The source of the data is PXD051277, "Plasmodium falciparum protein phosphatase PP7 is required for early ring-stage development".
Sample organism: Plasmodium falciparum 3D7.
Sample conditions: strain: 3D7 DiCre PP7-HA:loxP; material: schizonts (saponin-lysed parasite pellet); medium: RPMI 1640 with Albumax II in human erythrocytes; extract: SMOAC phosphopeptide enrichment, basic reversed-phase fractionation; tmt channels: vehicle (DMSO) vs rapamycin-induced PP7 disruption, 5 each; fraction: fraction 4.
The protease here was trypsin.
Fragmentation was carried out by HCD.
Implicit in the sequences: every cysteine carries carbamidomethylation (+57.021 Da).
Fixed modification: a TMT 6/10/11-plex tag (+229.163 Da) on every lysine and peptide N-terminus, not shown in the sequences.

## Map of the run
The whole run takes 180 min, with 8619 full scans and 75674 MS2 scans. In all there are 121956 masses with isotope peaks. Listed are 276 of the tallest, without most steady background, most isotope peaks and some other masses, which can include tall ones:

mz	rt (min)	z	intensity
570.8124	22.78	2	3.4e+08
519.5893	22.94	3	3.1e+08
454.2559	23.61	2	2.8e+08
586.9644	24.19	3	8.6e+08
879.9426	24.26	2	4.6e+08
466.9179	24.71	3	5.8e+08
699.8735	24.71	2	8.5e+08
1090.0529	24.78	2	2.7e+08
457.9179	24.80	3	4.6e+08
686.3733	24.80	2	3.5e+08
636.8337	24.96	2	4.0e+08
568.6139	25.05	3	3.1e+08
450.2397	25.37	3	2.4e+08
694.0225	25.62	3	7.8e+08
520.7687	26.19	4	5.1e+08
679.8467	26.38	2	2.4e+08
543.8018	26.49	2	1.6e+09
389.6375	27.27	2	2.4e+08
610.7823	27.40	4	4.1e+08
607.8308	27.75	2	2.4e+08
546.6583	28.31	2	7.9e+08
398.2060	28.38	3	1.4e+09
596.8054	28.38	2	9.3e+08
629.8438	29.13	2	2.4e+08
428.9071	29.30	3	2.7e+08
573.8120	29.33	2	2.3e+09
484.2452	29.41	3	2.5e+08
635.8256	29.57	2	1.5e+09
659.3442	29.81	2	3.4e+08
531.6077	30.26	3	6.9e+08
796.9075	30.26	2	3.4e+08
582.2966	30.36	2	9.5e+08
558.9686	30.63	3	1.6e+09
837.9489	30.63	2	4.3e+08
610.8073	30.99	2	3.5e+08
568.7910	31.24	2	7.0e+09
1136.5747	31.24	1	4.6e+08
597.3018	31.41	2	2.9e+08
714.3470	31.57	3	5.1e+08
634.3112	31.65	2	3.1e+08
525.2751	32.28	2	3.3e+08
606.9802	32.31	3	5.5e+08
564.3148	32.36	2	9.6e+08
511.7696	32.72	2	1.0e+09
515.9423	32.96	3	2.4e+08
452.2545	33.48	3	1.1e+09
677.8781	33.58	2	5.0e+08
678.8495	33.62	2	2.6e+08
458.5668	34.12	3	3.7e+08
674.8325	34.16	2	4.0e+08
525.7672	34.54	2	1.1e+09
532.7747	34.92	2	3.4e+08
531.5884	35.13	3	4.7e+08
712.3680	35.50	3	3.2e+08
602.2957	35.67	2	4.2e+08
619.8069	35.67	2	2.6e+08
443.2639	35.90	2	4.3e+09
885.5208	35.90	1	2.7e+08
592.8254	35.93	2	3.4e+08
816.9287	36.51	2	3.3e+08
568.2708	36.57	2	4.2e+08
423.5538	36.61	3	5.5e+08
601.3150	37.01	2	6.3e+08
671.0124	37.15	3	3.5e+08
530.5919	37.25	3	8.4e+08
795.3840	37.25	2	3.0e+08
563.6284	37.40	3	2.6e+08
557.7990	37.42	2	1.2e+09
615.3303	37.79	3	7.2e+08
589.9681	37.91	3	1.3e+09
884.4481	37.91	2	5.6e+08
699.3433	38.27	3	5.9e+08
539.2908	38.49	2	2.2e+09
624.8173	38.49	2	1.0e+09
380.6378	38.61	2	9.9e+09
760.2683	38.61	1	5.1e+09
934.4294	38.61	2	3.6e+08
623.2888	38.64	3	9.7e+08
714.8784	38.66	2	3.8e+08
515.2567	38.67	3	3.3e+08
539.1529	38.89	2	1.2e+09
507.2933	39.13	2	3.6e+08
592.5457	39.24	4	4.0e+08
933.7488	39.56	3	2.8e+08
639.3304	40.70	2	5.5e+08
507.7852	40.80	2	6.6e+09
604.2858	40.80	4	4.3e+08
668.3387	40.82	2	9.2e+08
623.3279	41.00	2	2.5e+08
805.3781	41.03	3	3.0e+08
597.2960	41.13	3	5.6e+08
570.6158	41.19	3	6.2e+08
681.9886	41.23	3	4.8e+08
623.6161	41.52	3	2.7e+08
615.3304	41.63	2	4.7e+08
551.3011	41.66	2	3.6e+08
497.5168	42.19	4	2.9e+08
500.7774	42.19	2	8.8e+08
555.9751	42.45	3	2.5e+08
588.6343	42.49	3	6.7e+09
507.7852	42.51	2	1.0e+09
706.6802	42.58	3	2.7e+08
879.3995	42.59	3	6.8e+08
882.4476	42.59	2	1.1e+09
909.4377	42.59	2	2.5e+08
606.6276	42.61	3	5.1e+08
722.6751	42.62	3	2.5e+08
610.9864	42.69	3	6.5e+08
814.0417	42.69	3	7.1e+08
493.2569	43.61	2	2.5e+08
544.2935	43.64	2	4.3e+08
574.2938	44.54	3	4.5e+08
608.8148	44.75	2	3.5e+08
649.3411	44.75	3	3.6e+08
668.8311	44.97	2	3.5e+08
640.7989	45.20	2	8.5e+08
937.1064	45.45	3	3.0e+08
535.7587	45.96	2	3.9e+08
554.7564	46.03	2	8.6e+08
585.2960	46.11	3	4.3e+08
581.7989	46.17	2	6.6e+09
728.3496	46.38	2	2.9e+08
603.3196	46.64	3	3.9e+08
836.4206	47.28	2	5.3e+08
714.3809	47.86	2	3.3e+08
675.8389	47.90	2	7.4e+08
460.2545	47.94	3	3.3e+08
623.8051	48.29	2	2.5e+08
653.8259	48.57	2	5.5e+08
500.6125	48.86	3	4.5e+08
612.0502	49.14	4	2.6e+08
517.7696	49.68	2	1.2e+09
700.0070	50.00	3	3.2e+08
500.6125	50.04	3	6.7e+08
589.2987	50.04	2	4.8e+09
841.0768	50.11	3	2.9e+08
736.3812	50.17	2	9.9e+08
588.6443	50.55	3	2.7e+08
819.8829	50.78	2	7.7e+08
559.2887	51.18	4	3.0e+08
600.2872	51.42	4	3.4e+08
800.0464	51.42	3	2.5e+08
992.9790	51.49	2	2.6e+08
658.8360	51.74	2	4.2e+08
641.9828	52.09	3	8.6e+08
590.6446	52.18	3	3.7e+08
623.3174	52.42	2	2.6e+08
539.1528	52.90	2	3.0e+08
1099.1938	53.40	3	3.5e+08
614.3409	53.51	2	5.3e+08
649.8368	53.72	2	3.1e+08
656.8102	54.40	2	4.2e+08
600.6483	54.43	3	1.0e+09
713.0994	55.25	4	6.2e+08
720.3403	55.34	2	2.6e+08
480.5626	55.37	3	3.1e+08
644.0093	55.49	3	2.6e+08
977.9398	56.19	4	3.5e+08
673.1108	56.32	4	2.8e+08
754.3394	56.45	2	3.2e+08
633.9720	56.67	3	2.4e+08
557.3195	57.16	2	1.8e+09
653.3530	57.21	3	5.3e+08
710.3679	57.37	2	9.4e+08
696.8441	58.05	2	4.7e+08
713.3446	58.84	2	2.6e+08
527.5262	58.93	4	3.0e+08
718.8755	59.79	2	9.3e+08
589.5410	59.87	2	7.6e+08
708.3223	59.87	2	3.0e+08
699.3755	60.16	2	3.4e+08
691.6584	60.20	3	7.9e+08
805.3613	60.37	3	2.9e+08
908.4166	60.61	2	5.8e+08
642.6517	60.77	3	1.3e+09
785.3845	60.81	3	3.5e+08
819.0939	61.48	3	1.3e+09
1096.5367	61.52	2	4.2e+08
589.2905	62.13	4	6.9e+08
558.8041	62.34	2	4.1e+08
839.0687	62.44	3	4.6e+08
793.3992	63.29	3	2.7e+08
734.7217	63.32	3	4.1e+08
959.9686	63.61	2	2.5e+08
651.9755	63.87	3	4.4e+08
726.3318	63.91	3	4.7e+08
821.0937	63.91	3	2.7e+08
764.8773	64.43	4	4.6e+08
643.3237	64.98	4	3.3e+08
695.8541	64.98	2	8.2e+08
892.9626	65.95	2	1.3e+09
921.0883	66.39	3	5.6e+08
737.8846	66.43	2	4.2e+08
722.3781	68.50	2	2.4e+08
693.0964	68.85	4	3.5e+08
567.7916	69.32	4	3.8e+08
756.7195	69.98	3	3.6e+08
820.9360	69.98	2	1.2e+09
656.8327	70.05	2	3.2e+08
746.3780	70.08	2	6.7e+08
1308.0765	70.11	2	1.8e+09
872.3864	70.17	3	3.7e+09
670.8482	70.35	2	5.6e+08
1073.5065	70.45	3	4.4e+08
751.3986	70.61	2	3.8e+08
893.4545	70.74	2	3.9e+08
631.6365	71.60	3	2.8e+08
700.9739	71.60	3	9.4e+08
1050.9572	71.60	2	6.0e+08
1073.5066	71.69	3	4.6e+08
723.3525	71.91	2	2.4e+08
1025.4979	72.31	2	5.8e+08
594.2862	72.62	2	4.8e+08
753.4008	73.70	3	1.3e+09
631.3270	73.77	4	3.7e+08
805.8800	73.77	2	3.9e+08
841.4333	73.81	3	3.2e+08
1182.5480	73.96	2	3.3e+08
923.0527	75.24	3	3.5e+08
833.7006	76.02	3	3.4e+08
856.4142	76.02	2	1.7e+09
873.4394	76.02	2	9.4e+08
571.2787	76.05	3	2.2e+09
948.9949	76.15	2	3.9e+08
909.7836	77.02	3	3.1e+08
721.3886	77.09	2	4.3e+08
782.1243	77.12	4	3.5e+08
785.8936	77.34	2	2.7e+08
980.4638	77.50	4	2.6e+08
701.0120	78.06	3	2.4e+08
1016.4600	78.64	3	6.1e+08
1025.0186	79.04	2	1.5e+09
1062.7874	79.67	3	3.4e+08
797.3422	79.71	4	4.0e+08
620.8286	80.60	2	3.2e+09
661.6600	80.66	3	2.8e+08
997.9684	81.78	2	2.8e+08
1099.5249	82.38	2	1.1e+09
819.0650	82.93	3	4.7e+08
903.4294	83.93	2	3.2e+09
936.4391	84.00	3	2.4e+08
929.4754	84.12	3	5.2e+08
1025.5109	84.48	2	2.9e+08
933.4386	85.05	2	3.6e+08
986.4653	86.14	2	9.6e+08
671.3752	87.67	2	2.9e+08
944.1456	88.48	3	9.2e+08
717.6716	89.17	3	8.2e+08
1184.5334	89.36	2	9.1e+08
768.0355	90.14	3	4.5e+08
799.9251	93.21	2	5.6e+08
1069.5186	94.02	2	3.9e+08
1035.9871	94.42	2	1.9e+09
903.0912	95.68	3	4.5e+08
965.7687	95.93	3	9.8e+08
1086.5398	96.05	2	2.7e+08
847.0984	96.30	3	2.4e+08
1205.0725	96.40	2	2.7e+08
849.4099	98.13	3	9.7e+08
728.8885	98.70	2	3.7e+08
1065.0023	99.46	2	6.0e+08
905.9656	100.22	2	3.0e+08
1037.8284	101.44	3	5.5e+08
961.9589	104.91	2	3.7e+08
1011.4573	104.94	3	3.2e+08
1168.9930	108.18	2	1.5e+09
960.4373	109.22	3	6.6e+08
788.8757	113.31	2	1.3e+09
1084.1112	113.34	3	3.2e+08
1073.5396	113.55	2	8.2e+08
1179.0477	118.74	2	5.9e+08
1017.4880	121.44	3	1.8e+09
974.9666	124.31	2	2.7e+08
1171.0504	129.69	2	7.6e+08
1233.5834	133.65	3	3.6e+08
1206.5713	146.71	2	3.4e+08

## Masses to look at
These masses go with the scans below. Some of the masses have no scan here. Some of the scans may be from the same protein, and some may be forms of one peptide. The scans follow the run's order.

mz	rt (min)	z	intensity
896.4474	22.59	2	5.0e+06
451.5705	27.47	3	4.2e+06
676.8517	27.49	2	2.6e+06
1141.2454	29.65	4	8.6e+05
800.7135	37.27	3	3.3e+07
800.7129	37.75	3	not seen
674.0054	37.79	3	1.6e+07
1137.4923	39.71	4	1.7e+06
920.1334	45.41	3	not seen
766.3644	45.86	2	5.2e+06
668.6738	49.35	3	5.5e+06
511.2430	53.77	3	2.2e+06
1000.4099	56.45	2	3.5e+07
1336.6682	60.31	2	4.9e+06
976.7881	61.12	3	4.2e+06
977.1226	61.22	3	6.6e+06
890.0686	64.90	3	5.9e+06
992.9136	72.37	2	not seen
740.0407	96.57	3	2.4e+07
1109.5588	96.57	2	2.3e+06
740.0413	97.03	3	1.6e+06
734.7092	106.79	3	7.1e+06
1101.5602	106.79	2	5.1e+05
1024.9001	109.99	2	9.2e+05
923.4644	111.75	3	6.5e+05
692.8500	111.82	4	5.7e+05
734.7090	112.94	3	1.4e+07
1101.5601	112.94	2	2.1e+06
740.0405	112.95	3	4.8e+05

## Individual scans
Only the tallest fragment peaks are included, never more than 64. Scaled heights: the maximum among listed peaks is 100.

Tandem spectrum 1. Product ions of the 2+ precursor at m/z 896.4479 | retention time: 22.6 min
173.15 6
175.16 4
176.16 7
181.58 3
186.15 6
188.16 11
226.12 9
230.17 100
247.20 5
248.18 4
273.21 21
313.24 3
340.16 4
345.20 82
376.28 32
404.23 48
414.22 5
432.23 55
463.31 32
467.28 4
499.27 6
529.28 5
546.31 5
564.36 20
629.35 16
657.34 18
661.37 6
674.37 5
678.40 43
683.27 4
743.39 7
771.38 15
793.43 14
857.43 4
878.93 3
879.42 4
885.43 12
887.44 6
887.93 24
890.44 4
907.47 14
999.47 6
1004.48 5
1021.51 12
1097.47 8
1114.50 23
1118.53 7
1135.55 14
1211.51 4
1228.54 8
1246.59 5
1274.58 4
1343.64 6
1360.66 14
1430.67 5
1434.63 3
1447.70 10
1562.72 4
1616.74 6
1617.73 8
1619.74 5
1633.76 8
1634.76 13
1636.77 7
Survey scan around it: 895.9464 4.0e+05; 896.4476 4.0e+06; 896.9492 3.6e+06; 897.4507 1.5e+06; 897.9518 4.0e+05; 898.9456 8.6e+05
Identified fragments:
376.28 → y1
463.31 → y2
564.36 → y3
678.40 → y4
793.43 → y5
907.47 → y6
1021.51 → y7
1135.55 → y8
1360.66 → y10
1447.70 → y11
345.20 → b1
432.23 → b2
529.28 → b3
657.34 → b4
771.38 → b5
885.43 → b6
999.47 → b7
1114.50 → b8
1228.54 → b9
661.37 → y4-17
890.44 → y6-17
1004.48 → y7-17
1118.53 → y8-17
1246.59 → y9-17
1343.64 → y10-17
1430.67 → y11-17
414.22 → b2-18
1097.47 → b8-17
1211.51 → b9-17
404.23 → a2
629.35 → a4
743.39 → a5
857.43 → a6
887.44 → prec-18^2
887.93 → prec-17^2
226.12 → int(PQ)
340.16 → int(PQN)
683.27 → int(PQNNND)
230.17 → tag ion
ID: DSPQNNNDNTSK
Confidence: 0.99
Source protein: SNF2 helicase, putative (PF3D7_0624600, C6KT82)

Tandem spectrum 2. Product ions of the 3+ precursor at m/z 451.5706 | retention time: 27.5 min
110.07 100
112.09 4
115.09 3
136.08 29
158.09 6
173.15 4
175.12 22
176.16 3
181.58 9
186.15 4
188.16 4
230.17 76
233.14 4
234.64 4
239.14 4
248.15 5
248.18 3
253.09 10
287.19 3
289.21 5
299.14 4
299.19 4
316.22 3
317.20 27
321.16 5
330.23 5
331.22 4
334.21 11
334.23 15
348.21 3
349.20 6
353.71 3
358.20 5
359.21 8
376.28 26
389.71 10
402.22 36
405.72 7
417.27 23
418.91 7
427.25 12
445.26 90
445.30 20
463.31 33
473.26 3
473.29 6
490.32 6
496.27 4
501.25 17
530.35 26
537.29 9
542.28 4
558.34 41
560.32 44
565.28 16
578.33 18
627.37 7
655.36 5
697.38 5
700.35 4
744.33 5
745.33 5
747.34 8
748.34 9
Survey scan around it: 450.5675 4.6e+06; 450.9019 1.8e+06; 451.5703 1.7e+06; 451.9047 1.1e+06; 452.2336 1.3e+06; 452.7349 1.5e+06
Identified fragments:
376.28 → y1
317.20 → b1
445.26 → b2
558.34 → b3
348.21 → b4^2
405.72 → b5^2
445.30 → y2-98
560.32 → y3-98
697.38 → y4-98
349.20 → y4-98^2
427.25 → b2-18
289.21 → a1
417.27 → a2
530.35 → a3
418.91 → prec-98^3
253.09 → int(HD)
110.07 → imm(H)
230.17 → tag ion
ID: SQLHDS(ph)K
Confidence: 0.99
Source protein: SNF2 helicase, putative (PF3D7_0624600, C6KT82)

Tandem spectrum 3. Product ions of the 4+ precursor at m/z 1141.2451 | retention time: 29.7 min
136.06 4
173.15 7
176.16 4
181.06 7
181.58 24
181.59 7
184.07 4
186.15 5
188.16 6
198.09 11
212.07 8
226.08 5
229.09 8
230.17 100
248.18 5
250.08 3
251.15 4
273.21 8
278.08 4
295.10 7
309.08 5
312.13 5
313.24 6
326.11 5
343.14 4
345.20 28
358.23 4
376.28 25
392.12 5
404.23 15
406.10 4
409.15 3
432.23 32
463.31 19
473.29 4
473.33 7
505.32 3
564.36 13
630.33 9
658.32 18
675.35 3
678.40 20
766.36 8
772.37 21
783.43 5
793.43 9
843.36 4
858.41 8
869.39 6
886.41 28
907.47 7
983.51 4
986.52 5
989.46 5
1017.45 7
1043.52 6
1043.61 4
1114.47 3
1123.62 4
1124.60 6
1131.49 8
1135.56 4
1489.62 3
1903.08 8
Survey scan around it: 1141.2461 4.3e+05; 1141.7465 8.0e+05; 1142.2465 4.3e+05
Against scan 1, this peptide measures about 2770.07 Da heavier. Shared peaks include that scan's b2, y1, y2, y3, y4, y5, y6 and y8.
Identified fragments:
376.28 → y1
463.31 → y2
564.36 → y3
678.40 → y4
793.43 → y5
907.47 → y6
1135.56 → y8
345.20 → b1
432.23 → b2
658.32 → b4
772.37 → b5
886.41 → b6
1017.45 → b7
1131.49 → b8
869.39 → b6-17
1114.47 → b8-17
404.23 → a2
630.33 → a4
858.41 → a6
989.46 → a7
229.09 → int(NN)
343.14 → int(NNN)
473.29 → int(KD)
230.17 → tag ion
ID: DSPENNMNENNNM(ox)NNNNNNEKDS(ph)PQNNNDNTSK
Confidence: 0.90
Source protein: SNF2 helicase, putative (PF3D7_0624600, C6KT82)

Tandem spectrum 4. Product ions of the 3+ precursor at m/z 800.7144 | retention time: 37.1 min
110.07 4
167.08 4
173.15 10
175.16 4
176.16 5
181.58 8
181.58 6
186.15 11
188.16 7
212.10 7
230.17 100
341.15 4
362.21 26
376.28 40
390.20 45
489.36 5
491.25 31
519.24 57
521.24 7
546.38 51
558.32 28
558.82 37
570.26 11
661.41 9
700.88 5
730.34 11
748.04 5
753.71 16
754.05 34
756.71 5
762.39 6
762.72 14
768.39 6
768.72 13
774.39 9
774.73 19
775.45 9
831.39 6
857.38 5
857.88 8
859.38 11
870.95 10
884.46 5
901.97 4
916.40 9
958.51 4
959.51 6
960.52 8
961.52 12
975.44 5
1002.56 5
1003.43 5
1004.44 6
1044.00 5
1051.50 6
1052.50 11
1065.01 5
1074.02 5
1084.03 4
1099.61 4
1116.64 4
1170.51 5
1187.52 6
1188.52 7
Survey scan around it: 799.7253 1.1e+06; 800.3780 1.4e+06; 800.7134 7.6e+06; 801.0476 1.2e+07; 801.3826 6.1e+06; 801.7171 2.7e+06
Identified fragments:
376.28 → y1
489.36 → y2
546.38 → y3
661.41 → y4
775.45 → y5
558.32 → y8^2
390.20 → b1
519.24 → b2
730.34 → b4
859.38 → b5
916.40 → b6
1003.43 → b7
1187.52 → b9-98
362.21 → a1
491.25 → a2
831.39 → a5
975.44 → a7
212.10 → int(PN)
341.15 → int(EPN)
570.26 → int(PSRND)
230.17 → tag ion
558.82 → y8^2+i
1004.44 → b7+i
1188.52 → b9-98+i
ID: CEPNEGSTT(ph)PSRNDGIK
Confidence: 0.60
Competing matches: CEPNEGST(ph)TPSRNDGIK - 0.30
Positional isomers that this scan does not fully resolve.
Source protein: SNF2 helicase, putative (PF3D7_0624600, C6KT82)

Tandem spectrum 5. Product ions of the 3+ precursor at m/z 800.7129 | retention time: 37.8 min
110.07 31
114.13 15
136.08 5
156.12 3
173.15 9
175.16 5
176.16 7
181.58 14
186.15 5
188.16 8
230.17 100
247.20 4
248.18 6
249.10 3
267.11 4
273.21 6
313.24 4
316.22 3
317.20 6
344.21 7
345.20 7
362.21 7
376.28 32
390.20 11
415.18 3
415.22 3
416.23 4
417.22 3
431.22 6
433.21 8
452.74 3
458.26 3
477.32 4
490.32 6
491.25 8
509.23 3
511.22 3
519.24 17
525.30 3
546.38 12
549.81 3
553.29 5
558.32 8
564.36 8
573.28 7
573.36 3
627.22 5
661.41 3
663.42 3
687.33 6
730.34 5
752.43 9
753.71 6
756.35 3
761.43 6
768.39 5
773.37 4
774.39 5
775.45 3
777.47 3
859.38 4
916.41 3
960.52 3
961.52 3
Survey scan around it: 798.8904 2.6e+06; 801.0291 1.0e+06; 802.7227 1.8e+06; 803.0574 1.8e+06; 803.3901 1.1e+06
Identified fragments:
376.28 → y1
546.38 → y3
661.41 → y4
775.45 → y5
558.32 → y8^2
390.20 → b1
519.24 → b2
730.34 → b4
859.38 → b5
916.41 → b6
549.81 → y8-17^2
362.21 → a1
491.25 → a2
230.17 → tag ion
ID: CEPNEGSTT(ph)PSRNDGIK
Confidence: 0.50
Competing matches: CEPNEGS(ph)TTPSRNDGIK - 0.25; CEPNEGST(ph)TPSRNDGIK - 0.20
Positional isomers that this scan does not fully resolve.
Source protein: SNF2 helicase, putative (PF3D7_0624600, C6KT82)

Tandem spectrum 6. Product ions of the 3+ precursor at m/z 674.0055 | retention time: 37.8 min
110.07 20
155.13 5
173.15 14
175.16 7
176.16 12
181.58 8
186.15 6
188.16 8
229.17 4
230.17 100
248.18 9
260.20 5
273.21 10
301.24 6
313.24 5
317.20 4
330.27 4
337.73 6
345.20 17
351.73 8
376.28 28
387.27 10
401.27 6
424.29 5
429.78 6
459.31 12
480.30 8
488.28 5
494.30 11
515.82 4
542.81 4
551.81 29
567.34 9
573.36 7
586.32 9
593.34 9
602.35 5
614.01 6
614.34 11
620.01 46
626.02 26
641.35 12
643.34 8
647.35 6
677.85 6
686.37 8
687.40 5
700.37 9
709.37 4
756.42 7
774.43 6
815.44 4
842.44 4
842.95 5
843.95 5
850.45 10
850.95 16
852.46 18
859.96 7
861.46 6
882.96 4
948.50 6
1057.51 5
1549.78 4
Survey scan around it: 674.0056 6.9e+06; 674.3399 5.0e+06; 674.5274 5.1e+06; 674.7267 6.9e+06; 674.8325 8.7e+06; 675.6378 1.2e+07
Identified fragments:
376.28 → y1
345.20 → b1
351.73 → b2^2
401.27 → b3^2
429.78 → b4^2
494.30 → b5^2
551.81 → b6^2
459.31 → y2-64
573.36 → y3-64
687.40 → y4-64
542.81 → b6-18^2
586.32 → b7-98^2
643.34 → b8-98^2
700.37 → b9-98^2
317.20 → a1
641.35 → prec-98^3
230.17 → tag ion
ID: DKVGEDS(ph)NNM(ox)K
Confidence: 0.99
Source protein: SNF2 helicase, putative (PF3D7_0624600, C6KT82)

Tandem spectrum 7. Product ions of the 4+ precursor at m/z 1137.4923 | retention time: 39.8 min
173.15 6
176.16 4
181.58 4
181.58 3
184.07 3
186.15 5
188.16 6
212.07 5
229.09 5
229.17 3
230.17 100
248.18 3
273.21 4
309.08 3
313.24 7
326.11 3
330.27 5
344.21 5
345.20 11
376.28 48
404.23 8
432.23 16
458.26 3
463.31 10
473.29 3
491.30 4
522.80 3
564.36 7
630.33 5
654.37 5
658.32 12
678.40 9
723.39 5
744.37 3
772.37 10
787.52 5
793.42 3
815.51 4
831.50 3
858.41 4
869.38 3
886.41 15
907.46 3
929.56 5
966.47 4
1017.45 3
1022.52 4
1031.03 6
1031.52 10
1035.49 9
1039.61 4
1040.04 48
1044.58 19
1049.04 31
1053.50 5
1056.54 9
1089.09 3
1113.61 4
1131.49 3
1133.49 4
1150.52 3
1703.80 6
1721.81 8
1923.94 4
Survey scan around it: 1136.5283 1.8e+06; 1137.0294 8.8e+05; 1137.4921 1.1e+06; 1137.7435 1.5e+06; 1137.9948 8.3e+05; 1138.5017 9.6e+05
Identified fragments:
376.28 → y1
463.31 → y2
564.36 → y3
678.40 → y4
793.42 → y5
907.46 → y6
345.20 → b1
432.23 → b2
658.32 → b4
772.37 → b5
886.41 → b6
1017.45 → b7
1131.49 → b8
869.38 → b6-17
404.23 → a2
630.33 → a4
744.37 → a5
858.41 → a6
230.17 → tag ion
ID: DSPENNMNENNNMNNNNNNEKDS(ph)PQNNNDNTSK as its M+1 isotope
Confidence: 0.60
Source protein: SNF2 helicase, putative (PF3D7_0624600, C6KT82), if the peptide is right

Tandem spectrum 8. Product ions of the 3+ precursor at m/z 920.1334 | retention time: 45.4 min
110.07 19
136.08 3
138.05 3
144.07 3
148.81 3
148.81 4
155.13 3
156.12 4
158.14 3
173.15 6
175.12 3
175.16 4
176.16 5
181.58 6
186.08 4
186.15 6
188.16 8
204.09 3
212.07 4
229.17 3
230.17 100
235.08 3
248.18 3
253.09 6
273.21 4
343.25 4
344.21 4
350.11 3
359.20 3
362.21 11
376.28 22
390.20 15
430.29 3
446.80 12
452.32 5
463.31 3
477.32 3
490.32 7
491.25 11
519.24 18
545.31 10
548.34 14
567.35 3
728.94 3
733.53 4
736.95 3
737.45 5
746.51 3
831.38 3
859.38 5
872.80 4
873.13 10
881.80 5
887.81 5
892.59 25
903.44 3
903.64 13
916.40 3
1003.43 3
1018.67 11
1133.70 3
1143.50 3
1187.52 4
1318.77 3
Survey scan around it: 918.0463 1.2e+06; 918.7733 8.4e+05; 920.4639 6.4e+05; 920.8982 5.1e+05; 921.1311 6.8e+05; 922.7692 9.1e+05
Identified fragments:
376.28 → y1
733.53 → y2
903.64 → y4
452.32 → y4^2
1018.67 → y5
736.95 → y9^2
390.20 → b1
519.24 → b2
859.38 → b5
916.40 → b6
1003.43 → b7
1187.52 → b9-98
362.21 → a1
491.25 → a2
831.38 → a5
230.17 → tag ion
737.45 → y9^2+i
ID: CEPNEGSTT(ph)PSRNDGIKK as its M+1 isotope
Confidence: 0.45
Competing matches: CEPNEGSTT(ph)PSRN(deam)DGIKK - 0.30; CEPNEGST(ph)TPSRNDGIKK as its M+1 isotope - 0.20
Source protein: SNF2 helicase, putative (PF3D7_0624600, C6KT82)

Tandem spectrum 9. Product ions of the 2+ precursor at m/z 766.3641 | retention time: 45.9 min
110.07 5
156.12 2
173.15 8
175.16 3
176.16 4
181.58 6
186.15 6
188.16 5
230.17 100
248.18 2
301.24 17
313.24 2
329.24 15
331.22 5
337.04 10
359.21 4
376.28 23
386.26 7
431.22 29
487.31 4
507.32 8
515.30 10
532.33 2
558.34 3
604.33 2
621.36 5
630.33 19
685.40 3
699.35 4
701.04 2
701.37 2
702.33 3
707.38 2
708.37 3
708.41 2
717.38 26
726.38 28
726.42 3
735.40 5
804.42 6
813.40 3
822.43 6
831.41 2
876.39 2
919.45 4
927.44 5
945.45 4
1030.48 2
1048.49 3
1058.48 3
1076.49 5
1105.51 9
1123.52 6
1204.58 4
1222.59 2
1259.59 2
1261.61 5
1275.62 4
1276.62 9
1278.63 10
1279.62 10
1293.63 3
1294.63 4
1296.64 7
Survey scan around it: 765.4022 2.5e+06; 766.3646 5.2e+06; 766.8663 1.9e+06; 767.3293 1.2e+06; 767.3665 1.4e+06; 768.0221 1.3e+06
Identified fragments:
376.28 → y1
507.32 → y2
621.36 → y3
735.40 → y4
329.24 → b1
386.26 → b2
515.30 → b3
630.33 → b4
604.33 → y3-17
804.42 → y5-98
919.45 → y6-98
1048.49 → y7-98
1105.51 → y8-98
699.35 → b5-98
813.40 → b6-98
927.44 → b7-98
1058.48 → b8-98
301.24 → a1
487.31 → a3
717.38 → prec-98^2
230.17 → tag ion
ID: VGEDS(ph)NNMK
Confidence: 0.99
Source protein: SNF2 helicase, putative (PF3D7_0624600, C6KT82)

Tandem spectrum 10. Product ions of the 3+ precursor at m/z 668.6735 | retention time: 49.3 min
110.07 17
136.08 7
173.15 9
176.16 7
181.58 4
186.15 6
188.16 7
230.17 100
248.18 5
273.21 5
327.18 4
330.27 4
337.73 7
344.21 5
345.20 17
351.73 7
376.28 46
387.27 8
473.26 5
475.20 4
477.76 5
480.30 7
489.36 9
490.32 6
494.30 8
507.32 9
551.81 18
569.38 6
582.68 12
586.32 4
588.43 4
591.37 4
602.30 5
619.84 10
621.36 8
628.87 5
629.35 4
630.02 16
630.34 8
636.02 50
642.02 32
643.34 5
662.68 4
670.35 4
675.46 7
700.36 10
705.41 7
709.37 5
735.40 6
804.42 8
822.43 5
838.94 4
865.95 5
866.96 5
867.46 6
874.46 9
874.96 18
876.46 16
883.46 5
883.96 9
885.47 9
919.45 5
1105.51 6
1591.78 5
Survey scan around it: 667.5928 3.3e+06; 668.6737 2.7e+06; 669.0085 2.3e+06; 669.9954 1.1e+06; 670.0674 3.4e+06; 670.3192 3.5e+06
Against scan 6, this peptide measures about 16.00 Da lighter. Recurring here: that scan's b1, b2^2, b5^2, b6^2 and y1.
Identified fragments:
376.28 → y1
507.32 → y2
621.36 → y3
735.40 → y4
345.20 → b1
351.73 → b2^2
494.30 → b5^2
551.81 → b6^2
804.42 → y5-98
919.45 → y6-98
1105.51 → y8-98
586.32 → b7-98^2
643.34 → b8-98^2
700.36 → b9-98^2
636.02 → prec-98^3
230.17 → tag ion
ID: DKVGEDS(ph)NNMK
Confidence: 0.99
Source protein: SNF2 helicase, putative (PF3D7_0624600, C6KT82)

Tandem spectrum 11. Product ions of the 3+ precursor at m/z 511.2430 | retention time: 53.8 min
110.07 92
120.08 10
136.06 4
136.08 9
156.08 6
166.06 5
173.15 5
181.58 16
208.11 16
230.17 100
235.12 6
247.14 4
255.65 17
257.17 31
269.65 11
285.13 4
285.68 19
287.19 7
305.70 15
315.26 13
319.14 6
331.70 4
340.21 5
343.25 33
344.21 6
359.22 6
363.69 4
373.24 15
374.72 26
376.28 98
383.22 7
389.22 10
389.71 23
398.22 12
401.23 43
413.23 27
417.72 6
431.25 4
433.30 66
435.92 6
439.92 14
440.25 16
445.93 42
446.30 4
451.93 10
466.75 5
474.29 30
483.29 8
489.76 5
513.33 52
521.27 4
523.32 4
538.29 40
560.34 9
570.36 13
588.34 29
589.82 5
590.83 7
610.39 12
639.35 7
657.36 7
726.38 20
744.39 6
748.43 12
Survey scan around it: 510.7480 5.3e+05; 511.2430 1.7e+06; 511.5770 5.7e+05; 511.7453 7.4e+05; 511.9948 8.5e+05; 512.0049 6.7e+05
Identified fragments:
376.28 → y1
513.33 → y2
257.17 → y2^2
610.39 → y3
305.70 → y3^2
343.25 → b1
474.29 → b2
588.34 → b3
340.21 → y4-98^2
657.36 → b4-98
315.26 → a1
446.30 → a2
560.34 → a3
110.07 → imm(H)
230.17 → tag ion
ID: IMNS(ph)S(ph)PHK
Confidence: 0.99
Source protein: SNF2 helicase, putative (PF3D7_0624600, C6KT82)

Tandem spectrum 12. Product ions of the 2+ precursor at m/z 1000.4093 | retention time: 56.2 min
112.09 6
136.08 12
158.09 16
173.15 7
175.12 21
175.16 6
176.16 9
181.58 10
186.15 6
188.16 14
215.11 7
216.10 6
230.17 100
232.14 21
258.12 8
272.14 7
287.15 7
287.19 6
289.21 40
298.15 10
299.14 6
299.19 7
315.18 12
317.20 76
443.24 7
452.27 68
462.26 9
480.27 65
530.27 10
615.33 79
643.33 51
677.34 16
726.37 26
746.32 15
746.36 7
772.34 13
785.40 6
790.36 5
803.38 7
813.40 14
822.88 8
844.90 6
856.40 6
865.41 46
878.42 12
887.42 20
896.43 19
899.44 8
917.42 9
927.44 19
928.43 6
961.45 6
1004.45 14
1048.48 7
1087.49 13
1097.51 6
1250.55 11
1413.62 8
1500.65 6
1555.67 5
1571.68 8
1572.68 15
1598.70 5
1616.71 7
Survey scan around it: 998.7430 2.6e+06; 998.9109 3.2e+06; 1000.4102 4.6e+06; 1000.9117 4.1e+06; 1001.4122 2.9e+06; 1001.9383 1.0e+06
Identified fragments:
175.12 → y1
232.14 → y2
317.20 → b1
480.27 → b2
643.33 → b3
790.36 → b4
158.09 → y1-17
215.11 → y2-17
315.18 → y3-64
443.24 → y4-64
530.27 → y5-64
677.34 → y6-64
462.26 → b2-18
726.37 → b4-64
289.21 → a1
452.27 → a2
615.33 → a3
216.10 → int(NT)
112.09 → imm(R-17)
136.08 → imm(Y)
230.17 → tag ion
ID: SYYM(ox)S(ph)NTSFSQM(ox)GR
Confidence: 0.50
Competing matches: SYYM(ox)SNT(ph)SFSQM(ox)GR - 0.15; SYYM(ox)SNTS(ph)FSQM(ox)GR - 0.15; SYYM(ox)SNTSFS(ph)QM(ox)GR - 0.10
Positional isomers that this scan does not fully resolve.
Source protein: SNF2 helicase, putative (PF3D7_0624600, C6KT82)

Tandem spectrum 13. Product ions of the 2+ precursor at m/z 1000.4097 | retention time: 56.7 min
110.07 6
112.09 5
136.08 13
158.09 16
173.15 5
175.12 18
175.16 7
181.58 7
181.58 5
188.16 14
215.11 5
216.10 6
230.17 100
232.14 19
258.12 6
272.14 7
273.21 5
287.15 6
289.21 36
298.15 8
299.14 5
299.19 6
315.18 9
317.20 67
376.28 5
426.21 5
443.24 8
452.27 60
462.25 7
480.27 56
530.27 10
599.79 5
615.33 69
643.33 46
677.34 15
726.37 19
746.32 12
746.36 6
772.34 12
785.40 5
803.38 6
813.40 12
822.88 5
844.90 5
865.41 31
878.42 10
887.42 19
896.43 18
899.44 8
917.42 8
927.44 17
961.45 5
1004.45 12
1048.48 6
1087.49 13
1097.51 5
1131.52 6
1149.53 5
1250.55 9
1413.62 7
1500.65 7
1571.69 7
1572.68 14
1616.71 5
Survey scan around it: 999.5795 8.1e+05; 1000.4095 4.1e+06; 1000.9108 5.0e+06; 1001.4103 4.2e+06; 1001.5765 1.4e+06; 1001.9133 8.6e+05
Identified fragments:
175.12 → y1
232.14 → y2
317.20 → b1
480.27 → b2
643.33 → b3
158.09 → y1-17
215.11 → y2-17
315.18 → y3-64
443.24 → y4-64
530.27 → y5-64
677.34 → y6-64
865.41 → y8-64
462.25 → b2-18
726.37 → b4-64
289.21 → a1
452.27 → a2
615.33 → a3
216.10 → int(NT)
112.09 → imm(R-17)
136.08 → imm(Y)
230.17 → tag ion
ID: SYYM(ox)S(ph)NTSFSQM(ox)GR
Confidence: 0.50
Competing matches: SYYM(ox)SNT(ph)SFSQM(ox)GR - 0.15; SYYM(ox)SNTS(ph)FSQM(ox)GR - 0.15; SYYM(ox)SNTSFS(ph)QM(ox)GR - 0.10
Positional isomers that this scan does not fully resolve.
Source protein: SNF2 helicase, putative (PF3D7_0624600, C6KT82)

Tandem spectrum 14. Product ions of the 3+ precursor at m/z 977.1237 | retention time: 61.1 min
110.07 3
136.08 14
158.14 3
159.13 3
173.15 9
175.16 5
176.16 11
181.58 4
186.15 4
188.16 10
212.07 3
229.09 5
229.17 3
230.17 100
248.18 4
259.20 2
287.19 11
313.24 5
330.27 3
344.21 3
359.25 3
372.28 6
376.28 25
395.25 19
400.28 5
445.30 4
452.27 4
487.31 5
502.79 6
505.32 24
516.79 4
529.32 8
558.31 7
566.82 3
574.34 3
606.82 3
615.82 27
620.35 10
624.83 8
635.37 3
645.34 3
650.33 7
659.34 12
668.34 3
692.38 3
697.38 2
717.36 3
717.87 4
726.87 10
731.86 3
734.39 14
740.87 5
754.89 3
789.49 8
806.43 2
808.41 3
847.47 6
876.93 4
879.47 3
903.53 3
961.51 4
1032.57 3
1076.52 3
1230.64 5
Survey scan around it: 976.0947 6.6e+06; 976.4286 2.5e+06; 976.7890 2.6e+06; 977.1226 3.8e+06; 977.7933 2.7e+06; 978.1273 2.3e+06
Identified fragments:
376.28 → y1
287.19 → b1
400.28 → b2
529.32 → b3
692.38 → b4
806.43 → b5
445.30 → y2-98
574.34 → y3-98
259.20 → a1
372.28 → a2
136.08 → imm(Y)
230.17 → tag ion
ID: GIEYNKNDDEDYNNNES(ph)K as its M+1 isotope
Confidence: 0.75
Source protein: SNF2 helicase, putative (PF3D7_0624600, C6KT82), if the peptide is right

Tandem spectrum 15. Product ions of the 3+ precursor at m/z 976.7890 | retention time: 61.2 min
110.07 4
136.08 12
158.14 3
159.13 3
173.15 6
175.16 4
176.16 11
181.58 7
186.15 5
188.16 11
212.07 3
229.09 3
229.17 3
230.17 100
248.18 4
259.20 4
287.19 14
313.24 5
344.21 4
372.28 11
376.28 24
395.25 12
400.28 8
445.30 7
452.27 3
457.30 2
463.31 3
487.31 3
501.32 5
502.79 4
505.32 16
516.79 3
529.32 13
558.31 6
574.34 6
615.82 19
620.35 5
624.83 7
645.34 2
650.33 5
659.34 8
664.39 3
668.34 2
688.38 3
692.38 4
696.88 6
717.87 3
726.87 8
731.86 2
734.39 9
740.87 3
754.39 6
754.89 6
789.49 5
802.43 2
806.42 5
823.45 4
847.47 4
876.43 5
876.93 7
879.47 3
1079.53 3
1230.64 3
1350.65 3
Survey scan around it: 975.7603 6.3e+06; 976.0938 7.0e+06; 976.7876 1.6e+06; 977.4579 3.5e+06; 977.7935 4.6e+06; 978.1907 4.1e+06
Identified fragments:
376.28 → y1
287.19 → b1
400.28 → b2
529.32 → b3
692.38 → b4
806.42 → b5
696.88 → b8^2
754.39 → b9^2
876.43 → b11^2
445.30 → y2-98
574.34 → y3-98
688.38 → y4-98
802.43 → y5-98
1079.53 → y7-98
259.20 → a1
372.28 → a2
501.32 → a3
664.39 → a4
136.08 → imm(Y)
230.17 → tag ion
754.89 → b9^2+i
876.93 → b11^2+i
ID: GIEYNKNDDEDYNNNES(ph)K
Confidence: 0.99
Source protein: SNF2 helicase, putative (PF3D7_0624600, C6KT82)

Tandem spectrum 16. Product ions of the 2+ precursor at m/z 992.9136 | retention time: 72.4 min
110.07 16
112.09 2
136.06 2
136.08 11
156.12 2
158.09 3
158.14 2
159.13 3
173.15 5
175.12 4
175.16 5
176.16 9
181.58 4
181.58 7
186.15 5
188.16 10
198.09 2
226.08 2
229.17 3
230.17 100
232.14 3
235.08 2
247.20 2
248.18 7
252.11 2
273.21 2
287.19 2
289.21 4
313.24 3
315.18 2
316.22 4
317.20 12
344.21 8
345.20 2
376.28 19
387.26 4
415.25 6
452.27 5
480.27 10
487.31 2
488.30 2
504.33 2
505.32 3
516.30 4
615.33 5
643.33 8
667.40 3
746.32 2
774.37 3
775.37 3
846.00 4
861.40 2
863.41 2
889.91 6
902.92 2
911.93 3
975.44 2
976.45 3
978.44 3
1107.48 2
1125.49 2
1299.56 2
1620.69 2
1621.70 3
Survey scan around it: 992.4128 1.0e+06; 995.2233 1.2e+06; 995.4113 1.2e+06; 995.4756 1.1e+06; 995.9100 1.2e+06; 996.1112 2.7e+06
Identified fragments:
175.12 → y1
232.14 → y2
317.20 → b1
480.27 → b2
643.33 → b3
774.37 → b4
861.40 → b5
975.44 → b6
158.09 → y1-17
315.18 → y3-64
289.21 → a1
452.27 → a2
615.33 → a3
112.09 → imm(R-17)
136.08 → imm(Y)
230.17 → tag ion
775.37 → b4+i
976.45 → b6+i
ID: SYYMSNTS(ph)FSQM(ox)GR as its M+1 isotope
Confidence: 0.35
Competing matches: SYYMSNTSFS(ph)QM(ox)GR as its M+1 isotope - 0.30; SYYMSNT(ph)SFSQM(ox)GR as its M+1 isotope - 0.25
Positional isomers that this scan does not fully resolve.
Source protein: SNF2 helicase, putative (PF3D7_0624600, C6KT82)

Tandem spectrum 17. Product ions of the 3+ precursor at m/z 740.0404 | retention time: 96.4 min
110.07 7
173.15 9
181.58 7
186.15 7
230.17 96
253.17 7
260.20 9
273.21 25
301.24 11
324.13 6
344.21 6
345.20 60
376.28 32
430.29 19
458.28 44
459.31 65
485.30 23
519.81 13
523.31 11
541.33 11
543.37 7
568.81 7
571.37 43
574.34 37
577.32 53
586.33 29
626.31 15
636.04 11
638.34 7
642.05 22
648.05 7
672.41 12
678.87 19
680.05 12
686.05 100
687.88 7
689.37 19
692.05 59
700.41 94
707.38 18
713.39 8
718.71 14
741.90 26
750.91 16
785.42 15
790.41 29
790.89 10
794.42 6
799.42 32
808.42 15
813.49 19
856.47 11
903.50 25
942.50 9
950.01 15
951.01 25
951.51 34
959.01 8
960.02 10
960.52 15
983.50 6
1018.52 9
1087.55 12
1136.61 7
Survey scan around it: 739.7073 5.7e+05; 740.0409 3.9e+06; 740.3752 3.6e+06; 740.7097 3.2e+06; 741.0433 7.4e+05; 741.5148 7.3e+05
Identified fragments:
376.28 → y1
523.31 → y2
638.34 → y3
345.20 → b1
458.28 → b2
571.37 → b3
700.41 → b4
813.49 → b5
485.30 → b6^2
626.31 → b8^2
790.89 → b11^2
459.31 → y2-64
574.34 → y3-64
689.37 → y4-64
790.41 → y5-64
903.50 → y6-64
1018.52 → y7-64
519.81 → b7-98^2
577.32 → b8-98^2
741.90 → b11-98^2
799.42 → b12-98^2
430.29 → a2
543.37 → a3
672.41 → a4
707.38 → prec-98^3
718.71 → prec-64^3
230.17 → tag ion
ID: DIIEIRS(ph)DLTDDM(ox)K
Confidence: 0.99
Source protein: SNF2 helicase, putative (PF3D7_0624600, C6KT82)

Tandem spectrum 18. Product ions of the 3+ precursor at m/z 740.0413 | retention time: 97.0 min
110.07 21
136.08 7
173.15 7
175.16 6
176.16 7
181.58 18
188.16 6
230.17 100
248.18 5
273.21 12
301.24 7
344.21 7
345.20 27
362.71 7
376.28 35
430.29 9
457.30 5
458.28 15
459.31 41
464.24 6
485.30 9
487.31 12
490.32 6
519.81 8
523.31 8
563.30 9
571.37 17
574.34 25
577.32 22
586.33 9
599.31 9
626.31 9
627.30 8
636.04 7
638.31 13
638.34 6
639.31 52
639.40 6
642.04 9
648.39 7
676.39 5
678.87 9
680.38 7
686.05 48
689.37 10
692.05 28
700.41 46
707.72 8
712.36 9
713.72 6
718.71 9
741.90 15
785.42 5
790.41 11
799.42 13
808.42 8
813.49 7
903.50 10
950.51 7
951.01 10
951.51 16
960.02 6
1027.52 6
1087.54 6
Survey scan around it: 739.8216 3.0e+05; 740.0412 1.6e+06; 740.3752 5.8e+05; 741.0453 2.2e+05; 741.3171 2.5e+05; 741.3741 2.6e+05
The same precursor as scan 17. Recurring here: scan 17's b3, b4, b5, b6^2, b8^2, y1, y2 and y3.
Identified fragments:
376.28 → y1
523.31 → y2
638.34 → y3
345.20 → b1
458.28 → b2
571.37 → b3
700.41 → b4
813.49 → b5
485.30 → b6^2
626.31 → b8^2
459.31 → y2-64
574.34 → y3-64
689.37 → y4-64
790.41 → y5-64
903.50 → y6-64
519.81 → b7-98^2
577.32 → b8-98^2
741.90 → b11-98^2
799.42 → b12-98^2
430.29 → a2
718.71 → prec-64^3
230.17 → tag ion
ID: DIIEIRS(ph)DLTDDM(ox)K
Confidence: 0.98
Source protein: SNF2 helicase, putative (PF3D7_0624600, C6KT82)

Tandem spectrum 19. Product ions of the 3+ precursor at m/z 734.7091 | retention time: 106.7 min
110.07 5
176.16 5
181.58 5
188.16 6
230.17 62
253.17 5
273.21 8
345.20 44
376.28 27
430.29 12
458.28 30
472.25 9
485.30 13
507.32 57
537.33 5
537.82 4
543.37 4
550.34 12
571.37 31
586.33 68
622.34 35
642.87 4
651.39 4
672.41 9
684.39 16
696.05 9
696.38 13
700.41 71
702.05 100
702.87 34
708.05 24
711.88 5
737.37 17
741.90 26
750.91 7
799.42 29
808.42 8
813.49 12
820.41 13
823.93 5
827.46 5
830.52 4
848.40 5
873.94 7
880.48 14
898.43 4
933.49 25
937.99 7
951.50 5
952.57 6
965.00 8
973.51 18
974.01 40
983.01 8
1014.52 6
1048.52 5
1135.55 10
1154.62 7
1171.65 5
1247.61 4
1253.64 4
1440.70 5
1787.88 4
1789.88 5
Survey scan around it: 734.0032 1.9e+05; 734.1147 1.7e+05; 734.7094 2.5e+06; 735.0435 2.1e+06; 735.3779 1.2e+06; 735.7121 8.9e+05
Against scan 17, this peptide measures about 15.99 Da lighter. Recurring here: scan 17's b1, b2, b3, b4, b5, b6^2 and y1. Moved by the same mass: scan 17's y2 to 507.32, y3 to 622.34.
Identified fragments:
376.28 → y1
507.32 → y2
622.34 → y3
737.37 → y4
345.20 → b1
458.28 → b2
571.37 → b3
700.41 → b4
813.49 → b5
485.30 → b6^2
1171.65 → b8
586.33 → b8^2
642.87 → b9^2
848.40 → b12^2
820.41 → y5-98
933.49 → y6-98
1048.52 → y7-98
1135.55 → y8-98
702.87 → y10-98^2
823.93 → y12-98^2
880.48 → y13-98^2
952.57 → b6-17
1154.62 → b8-17
684.39 → b10-98^2
741.90 → b11-98^2
799.42 → b12-98^2
430.29 → a2
543.37 → a3
672.41 → a4
702.05 → prec-98^3
472.25 → int(IRSD)
230.17 → tag ion
ID: DIIEIRSDLT(ph)DDMK
Confidence: 0.99
Source protein: SNF2 helicase, putative (PF3D7_0624600, C6KT82)

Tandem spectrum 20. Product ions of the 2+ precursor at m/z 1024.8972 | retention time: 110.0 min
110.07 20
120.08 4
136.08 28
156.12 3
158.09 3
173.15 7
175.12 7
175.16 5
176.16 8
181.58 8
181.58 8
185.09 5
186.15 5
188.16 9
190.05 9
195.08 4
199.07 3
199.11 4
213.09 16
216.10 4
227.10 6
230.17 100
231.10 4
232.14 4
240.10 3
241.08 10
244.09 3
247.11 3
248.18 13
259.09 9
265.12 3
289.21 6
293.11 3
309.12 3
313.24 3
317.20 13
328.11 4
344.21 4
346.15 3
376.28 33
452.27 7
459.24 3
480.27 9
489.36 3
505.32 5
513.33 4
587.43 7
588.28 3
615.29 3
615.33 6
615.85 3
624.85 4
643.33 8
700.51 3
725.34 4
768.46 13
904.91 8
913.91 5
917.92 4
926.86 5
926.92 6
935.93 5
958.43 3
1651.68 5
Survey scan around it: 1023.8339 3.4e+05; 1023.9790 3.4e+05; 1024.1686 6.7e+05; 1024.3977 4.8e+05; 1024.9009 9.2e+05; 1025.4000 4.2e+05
Identified fragments:
175.12 → y1
232.14 → y2
725.34 → y6
317.20 → b1
480.27 → b2
643.33 → b3
158.09 → y1-17
346.15 → y3-17
289.21 → a1
452.27 → a2
615.33 → a3
120.08 → imm(F)
136.08 → imm(Y)
230.17 → tag ion
ID: SYYMS(ph)NTS(ph)FSQMGR as its M+1 isotope
Confidence: 0.35
Competing matches: SYYMS(ph)NT(ph)SFSQMGR as its M+1 isotope - 0.20; SYYMSNT(ph)S(ph)FSQMGR as its M+1 isotope - 0.10
Positional isomers that this scan does not fully resolve.
Source protein: SNF2 helicase, putative (PF3D7_0624600, C6KT82), if the peptide is right

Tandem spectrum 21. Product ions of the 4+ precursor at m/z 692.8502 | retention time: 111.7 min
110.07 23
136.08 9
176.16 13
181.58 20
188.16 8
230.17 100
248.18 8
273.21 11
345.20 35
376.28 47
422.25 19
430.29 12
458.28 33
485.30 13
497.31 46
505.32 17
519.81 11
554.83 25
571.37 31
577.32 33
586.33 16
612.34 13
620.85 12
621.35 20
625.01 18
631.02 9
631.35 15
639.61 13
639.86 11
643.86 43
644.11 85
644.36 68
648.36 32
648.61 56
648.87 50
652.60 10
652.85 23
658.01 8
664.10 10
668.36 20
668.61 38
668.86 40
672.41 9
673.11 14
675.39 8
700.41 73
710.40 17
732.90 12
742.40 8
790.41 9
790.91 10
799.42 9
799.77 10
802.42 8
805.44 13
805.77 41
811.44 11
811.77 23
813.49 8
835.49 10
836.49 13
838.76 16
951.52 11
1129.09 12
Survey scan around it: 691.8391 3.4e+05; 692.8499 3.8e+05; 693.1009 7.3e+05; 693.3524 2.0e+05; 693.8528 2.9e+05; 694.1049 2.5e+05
Relative to scan 19, this peptide measures about 566.27 Da heavier. Recurring here: that scan's b1, b2, b3, b4, b5, b6^2 and y1.
Identified fragments:
376.28 → y1
505.32 → y2
497.31 → y4^2
554.83 → y5^2
612.34 → y6^2
345.20 → b1
458.28 → b2
571.37 → b3
700.41 → b4
813.49 → b5
485.30 → b6^2
710.40 → y8-98^2
519.81 → b7-98^2
577.32 → b8-98^2
430.29 → a2
672.41 → a4
668.36 → prec-98^4
230.17 → tag ion
668.61 → prec-98^4+i
668.86 → prec-98^4+2i
ID: DIIEIRS(ph)DLT(ph)DDMKEK
Confidence: 0.99
Source protein: SNF2 helicase, putative (PF3D7_0624600, C6KT82)

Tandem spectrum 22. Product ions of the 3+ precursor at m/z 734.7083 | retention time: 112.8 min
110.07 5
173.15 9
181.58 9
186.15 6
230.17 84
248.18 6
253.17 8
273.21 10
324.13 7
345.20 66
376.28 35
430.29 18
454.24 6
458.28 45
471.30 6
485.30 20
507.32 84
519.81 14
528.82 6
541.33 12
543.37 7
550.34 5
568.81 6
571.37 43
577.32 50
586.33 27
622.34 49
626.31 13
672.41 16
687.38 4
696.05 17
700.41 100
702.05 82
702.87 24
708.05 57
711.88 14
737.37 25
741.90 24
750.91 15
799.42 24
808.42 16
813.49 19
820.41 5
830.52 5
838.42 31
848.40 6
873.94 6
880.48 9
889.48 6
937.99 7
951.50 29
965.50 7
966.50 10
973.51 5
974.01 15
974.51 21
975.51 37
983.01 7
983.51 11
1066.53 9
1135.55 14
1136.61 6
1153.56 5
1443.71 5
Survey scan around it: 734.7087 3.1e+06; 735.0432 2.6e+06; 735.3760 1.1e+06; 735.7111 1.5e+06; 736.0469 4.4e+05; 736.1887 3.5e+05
The same precursor as scan 19, but 6 min later. A modification may sit on another residue here, which would move the fragments between the two sites. The peaks in common include scan 19's b4, b5, b6^2, b12^2, y1, y2, y3 and y4.
Identified fragments:
376.28 → y1
507.32 → y2
622.34 → y3
737.37 → y4
838.42 → y5
951.50 → y6
1066.53 → y7
345.20 → b1
458.28 → b2
571.37 → b3
700.41 → b4
813.49 → b5
485.30 → b6^2
626.31 → b8^2
848.40 → b12^2
820.41 → y5-18
1135.55 → y8-98
702.87 → y10-98^2
880.48 → y13-98^2
519.81 → b7-98^2
577.32 → b8-98^2
741.90 → b11-98^2
799.42 → b12-98^2
430.29 → a2
543.37 → a3
672.41 → a4
702.05 → prec-98^3
230.17 → tag ion
ID: DIIEIRS(ph)DLTDDMK
Confidence: 0.99
Source protein: SNF2 helicase, putative (PF3D7_0624600, C6KT82)

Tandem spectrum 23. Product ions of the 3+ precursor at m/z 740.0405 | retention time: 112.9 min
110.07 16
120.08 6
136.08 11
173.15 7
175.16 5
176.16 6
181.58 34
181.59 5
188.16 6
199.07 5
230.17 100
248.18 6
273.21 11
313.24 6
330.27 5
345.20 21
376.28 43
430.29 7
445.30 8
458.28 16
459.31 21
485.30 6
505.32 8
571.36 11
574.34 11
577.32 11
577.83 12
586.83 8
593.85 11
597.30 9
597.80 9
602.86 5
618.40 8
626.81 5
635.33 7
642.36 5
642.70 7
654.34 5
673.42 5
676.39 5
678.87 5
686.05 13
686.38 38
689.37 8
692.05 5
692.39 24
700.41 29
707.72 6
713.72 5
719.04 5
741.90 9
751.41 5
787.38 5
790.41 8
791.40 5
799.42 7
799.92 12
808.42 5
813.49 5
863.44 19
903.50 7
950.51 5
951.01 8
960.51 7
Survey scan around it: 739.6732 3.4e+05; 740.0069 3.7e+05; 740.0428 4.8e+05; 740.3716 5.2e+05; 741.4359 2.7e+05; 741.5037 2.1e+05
Same precursor as scan 17, but 17 min later. Recurring here: scan 17's b1, b2, b3, b4, b5, b6^2 and y1.
Identified fragments:
376.28 → y1
345.20 → b1
458.28 → b2
571.36 → b3
700.41 → b4
813.49 → b5
485.30 → b6^2
459.31 → y2-64
574.34 → y3-64
689.37 → y4-64
790.41 → y5-64
903.50 → y6-64
577.32 → b8-98^2
741.90 → b11-98^2
799.42 → b12-98^2
430.29 → a2
230.17 → tag ion
577.83 → b8-98^2+i
799.92 → b12-98^2+i
ID: DIIEIRS(ph)DLTDDM(ox)K
Confidence: 0.90
Competing matches: DIIEIRSDLT(ph)DDM(ox)K - 0.05
Positional isomers that this scan does not fully resolve.
Source protein: SNF2 helicase, putative (PF3D7_0624600, C6KT82)

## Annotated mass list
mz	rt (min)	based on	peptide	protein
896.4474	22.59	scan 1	DSPQNNNDNTSK	SNF2 helicase, putative (C6KT82)
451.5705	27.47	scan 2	SQLHDS(ph)K	SNF2 helicase, putative (C6KT82)
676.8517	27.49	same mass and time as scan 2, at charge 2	SQLHDS(ph)K	SNF2 helicase, putative (C6KT82)
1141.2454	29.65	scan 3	DSPENNMNENNNM(ox)NNNNNNEKDS(ph)PQNNNDNTSK	SNF2 helicase, putative (C6KT82)
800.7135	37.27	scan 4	CEPNEGSTT(ph)PSRNDGIK (site uncertain)	SNF2 helicase, putative (C6KT82)
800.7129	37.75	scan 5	CEPNEGSTT(ph)PSRNDGIK (site uncertain)	SNF2 helicase, putative (C6KT82)
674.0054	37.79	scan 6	DKVGEDS(ph)NNM(ox)K	SNF2 helicase, putative (C6KT82)
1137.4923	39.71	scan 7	DSPENNMNENNNMNNNNNNEKDS(ph)PQNNNDNTSK as its M+1 isotope (uncertain)	SNF2 helicase, putative (C6KT82), if the peptide is right
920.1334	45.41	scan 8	CEPNEGSTT(ph)PSRNDGIKK as its M+1 isotope (modification uncertain)	SNF2 helicase, putative (C6KT82)
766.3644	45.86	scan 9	VGEDS(ph)NNMK	SNF2 helicase, putative (C6KT82)
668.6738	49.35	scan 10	DKVGEDS(ph)NNMK	SNF2 helicase, putative (C6KT82)
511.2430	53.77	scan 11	IMNS(ph)S(ph)PHK	SNF2 helicase, putative (C6KT82)
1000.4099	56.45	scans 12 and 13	SYYM(ox)S(ph)NTSFSQM(ox)GR (site uncertain)	SNF2 helicase, putative (C6KT82)
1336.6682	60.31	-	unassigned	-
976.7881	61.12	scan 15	GIEYNKNDDEDYNNNES(ph)K	SNF2 helicase, putative (C6KT82)
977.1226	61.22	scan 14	GIEYNKNDDEDYNNNES(ph)K as its M+1 isotope (uncertain)	SNF2 helicase, putative (C6KT82), if the peptide is right
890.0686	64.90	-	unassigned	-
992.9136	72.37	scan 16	SYYMSNTS(ph)FSQM(ox)GR as its M+1 isotope (site uncertain)	SNF2 helicase, putative (C6KT82)
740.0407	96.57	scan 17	DIIEIRS(ph)DLTDDM(ox)K	SNF2 helicase, putative (C6KT82)
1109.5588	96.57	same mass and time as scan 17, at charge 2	DIIEIRS(ph)DLTDDM(ox)K	SNF2 helicase, putative (C6KT82)
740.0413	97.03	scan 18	DIIEIRS(ph)DLTDDM(ox)K	SNF2 helicase, putative (C6KT82)
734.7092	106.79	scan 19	DIIEIRSDLT(ph)DDMK	SNF2 helicase, putative (C6KT82)
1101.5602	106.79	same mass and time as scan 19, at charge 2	DIIEIRSDLT(ph)DDMK	SNF2 helicase, putative (C6KT82)
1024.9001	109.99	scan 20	SYYMS(ph)NTS(ph)FSQMGR as its M+1 isotope (only a guess)	SNF2 helicase, putative (C6KT82), if the peptide is right
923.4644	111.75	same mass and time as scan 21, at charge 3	DIIEIRS(ph)DLT(ph)DDMKEK	SNF2 helicase, putative (C6KT82)
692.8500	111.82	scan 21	DIIEIRS(ph)DLT(ph)DDMKEK	SNF2 helicase, putative (C6KT82)
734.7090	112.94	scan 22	DIIEIRS(ph)DLTDDMK	SNF2 helicase, putative (C6KT82)
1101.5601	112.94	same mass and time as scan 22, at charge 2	DIIEIRS(ph)DLTDDMK	SNF2 helicase, putative (C6KT82)
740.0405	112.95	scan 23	DIIEIRS(ph)DLTDDM(ox)K (site uncertain)	SNF2 helicase, putative (C6KT82)

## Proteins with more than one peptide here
- Scans 1, 2, 3, 4, 5, 6, 8, 9, 10, 11, 12, 13, 15, 16, 17, 18, 19, 21, 22 and 23: 12 peptides of SNF2 helicase, putative (PF3D7_0624600, C6KT82). These scans cover residues 1593-1599, 1730-1743, 1766-1776, 1787-1794, 1799-1816, 1865-1882, 1904-1936 and 2109-2124 of its 2719 residues. Scans 7, 14 and 20 may belong here too.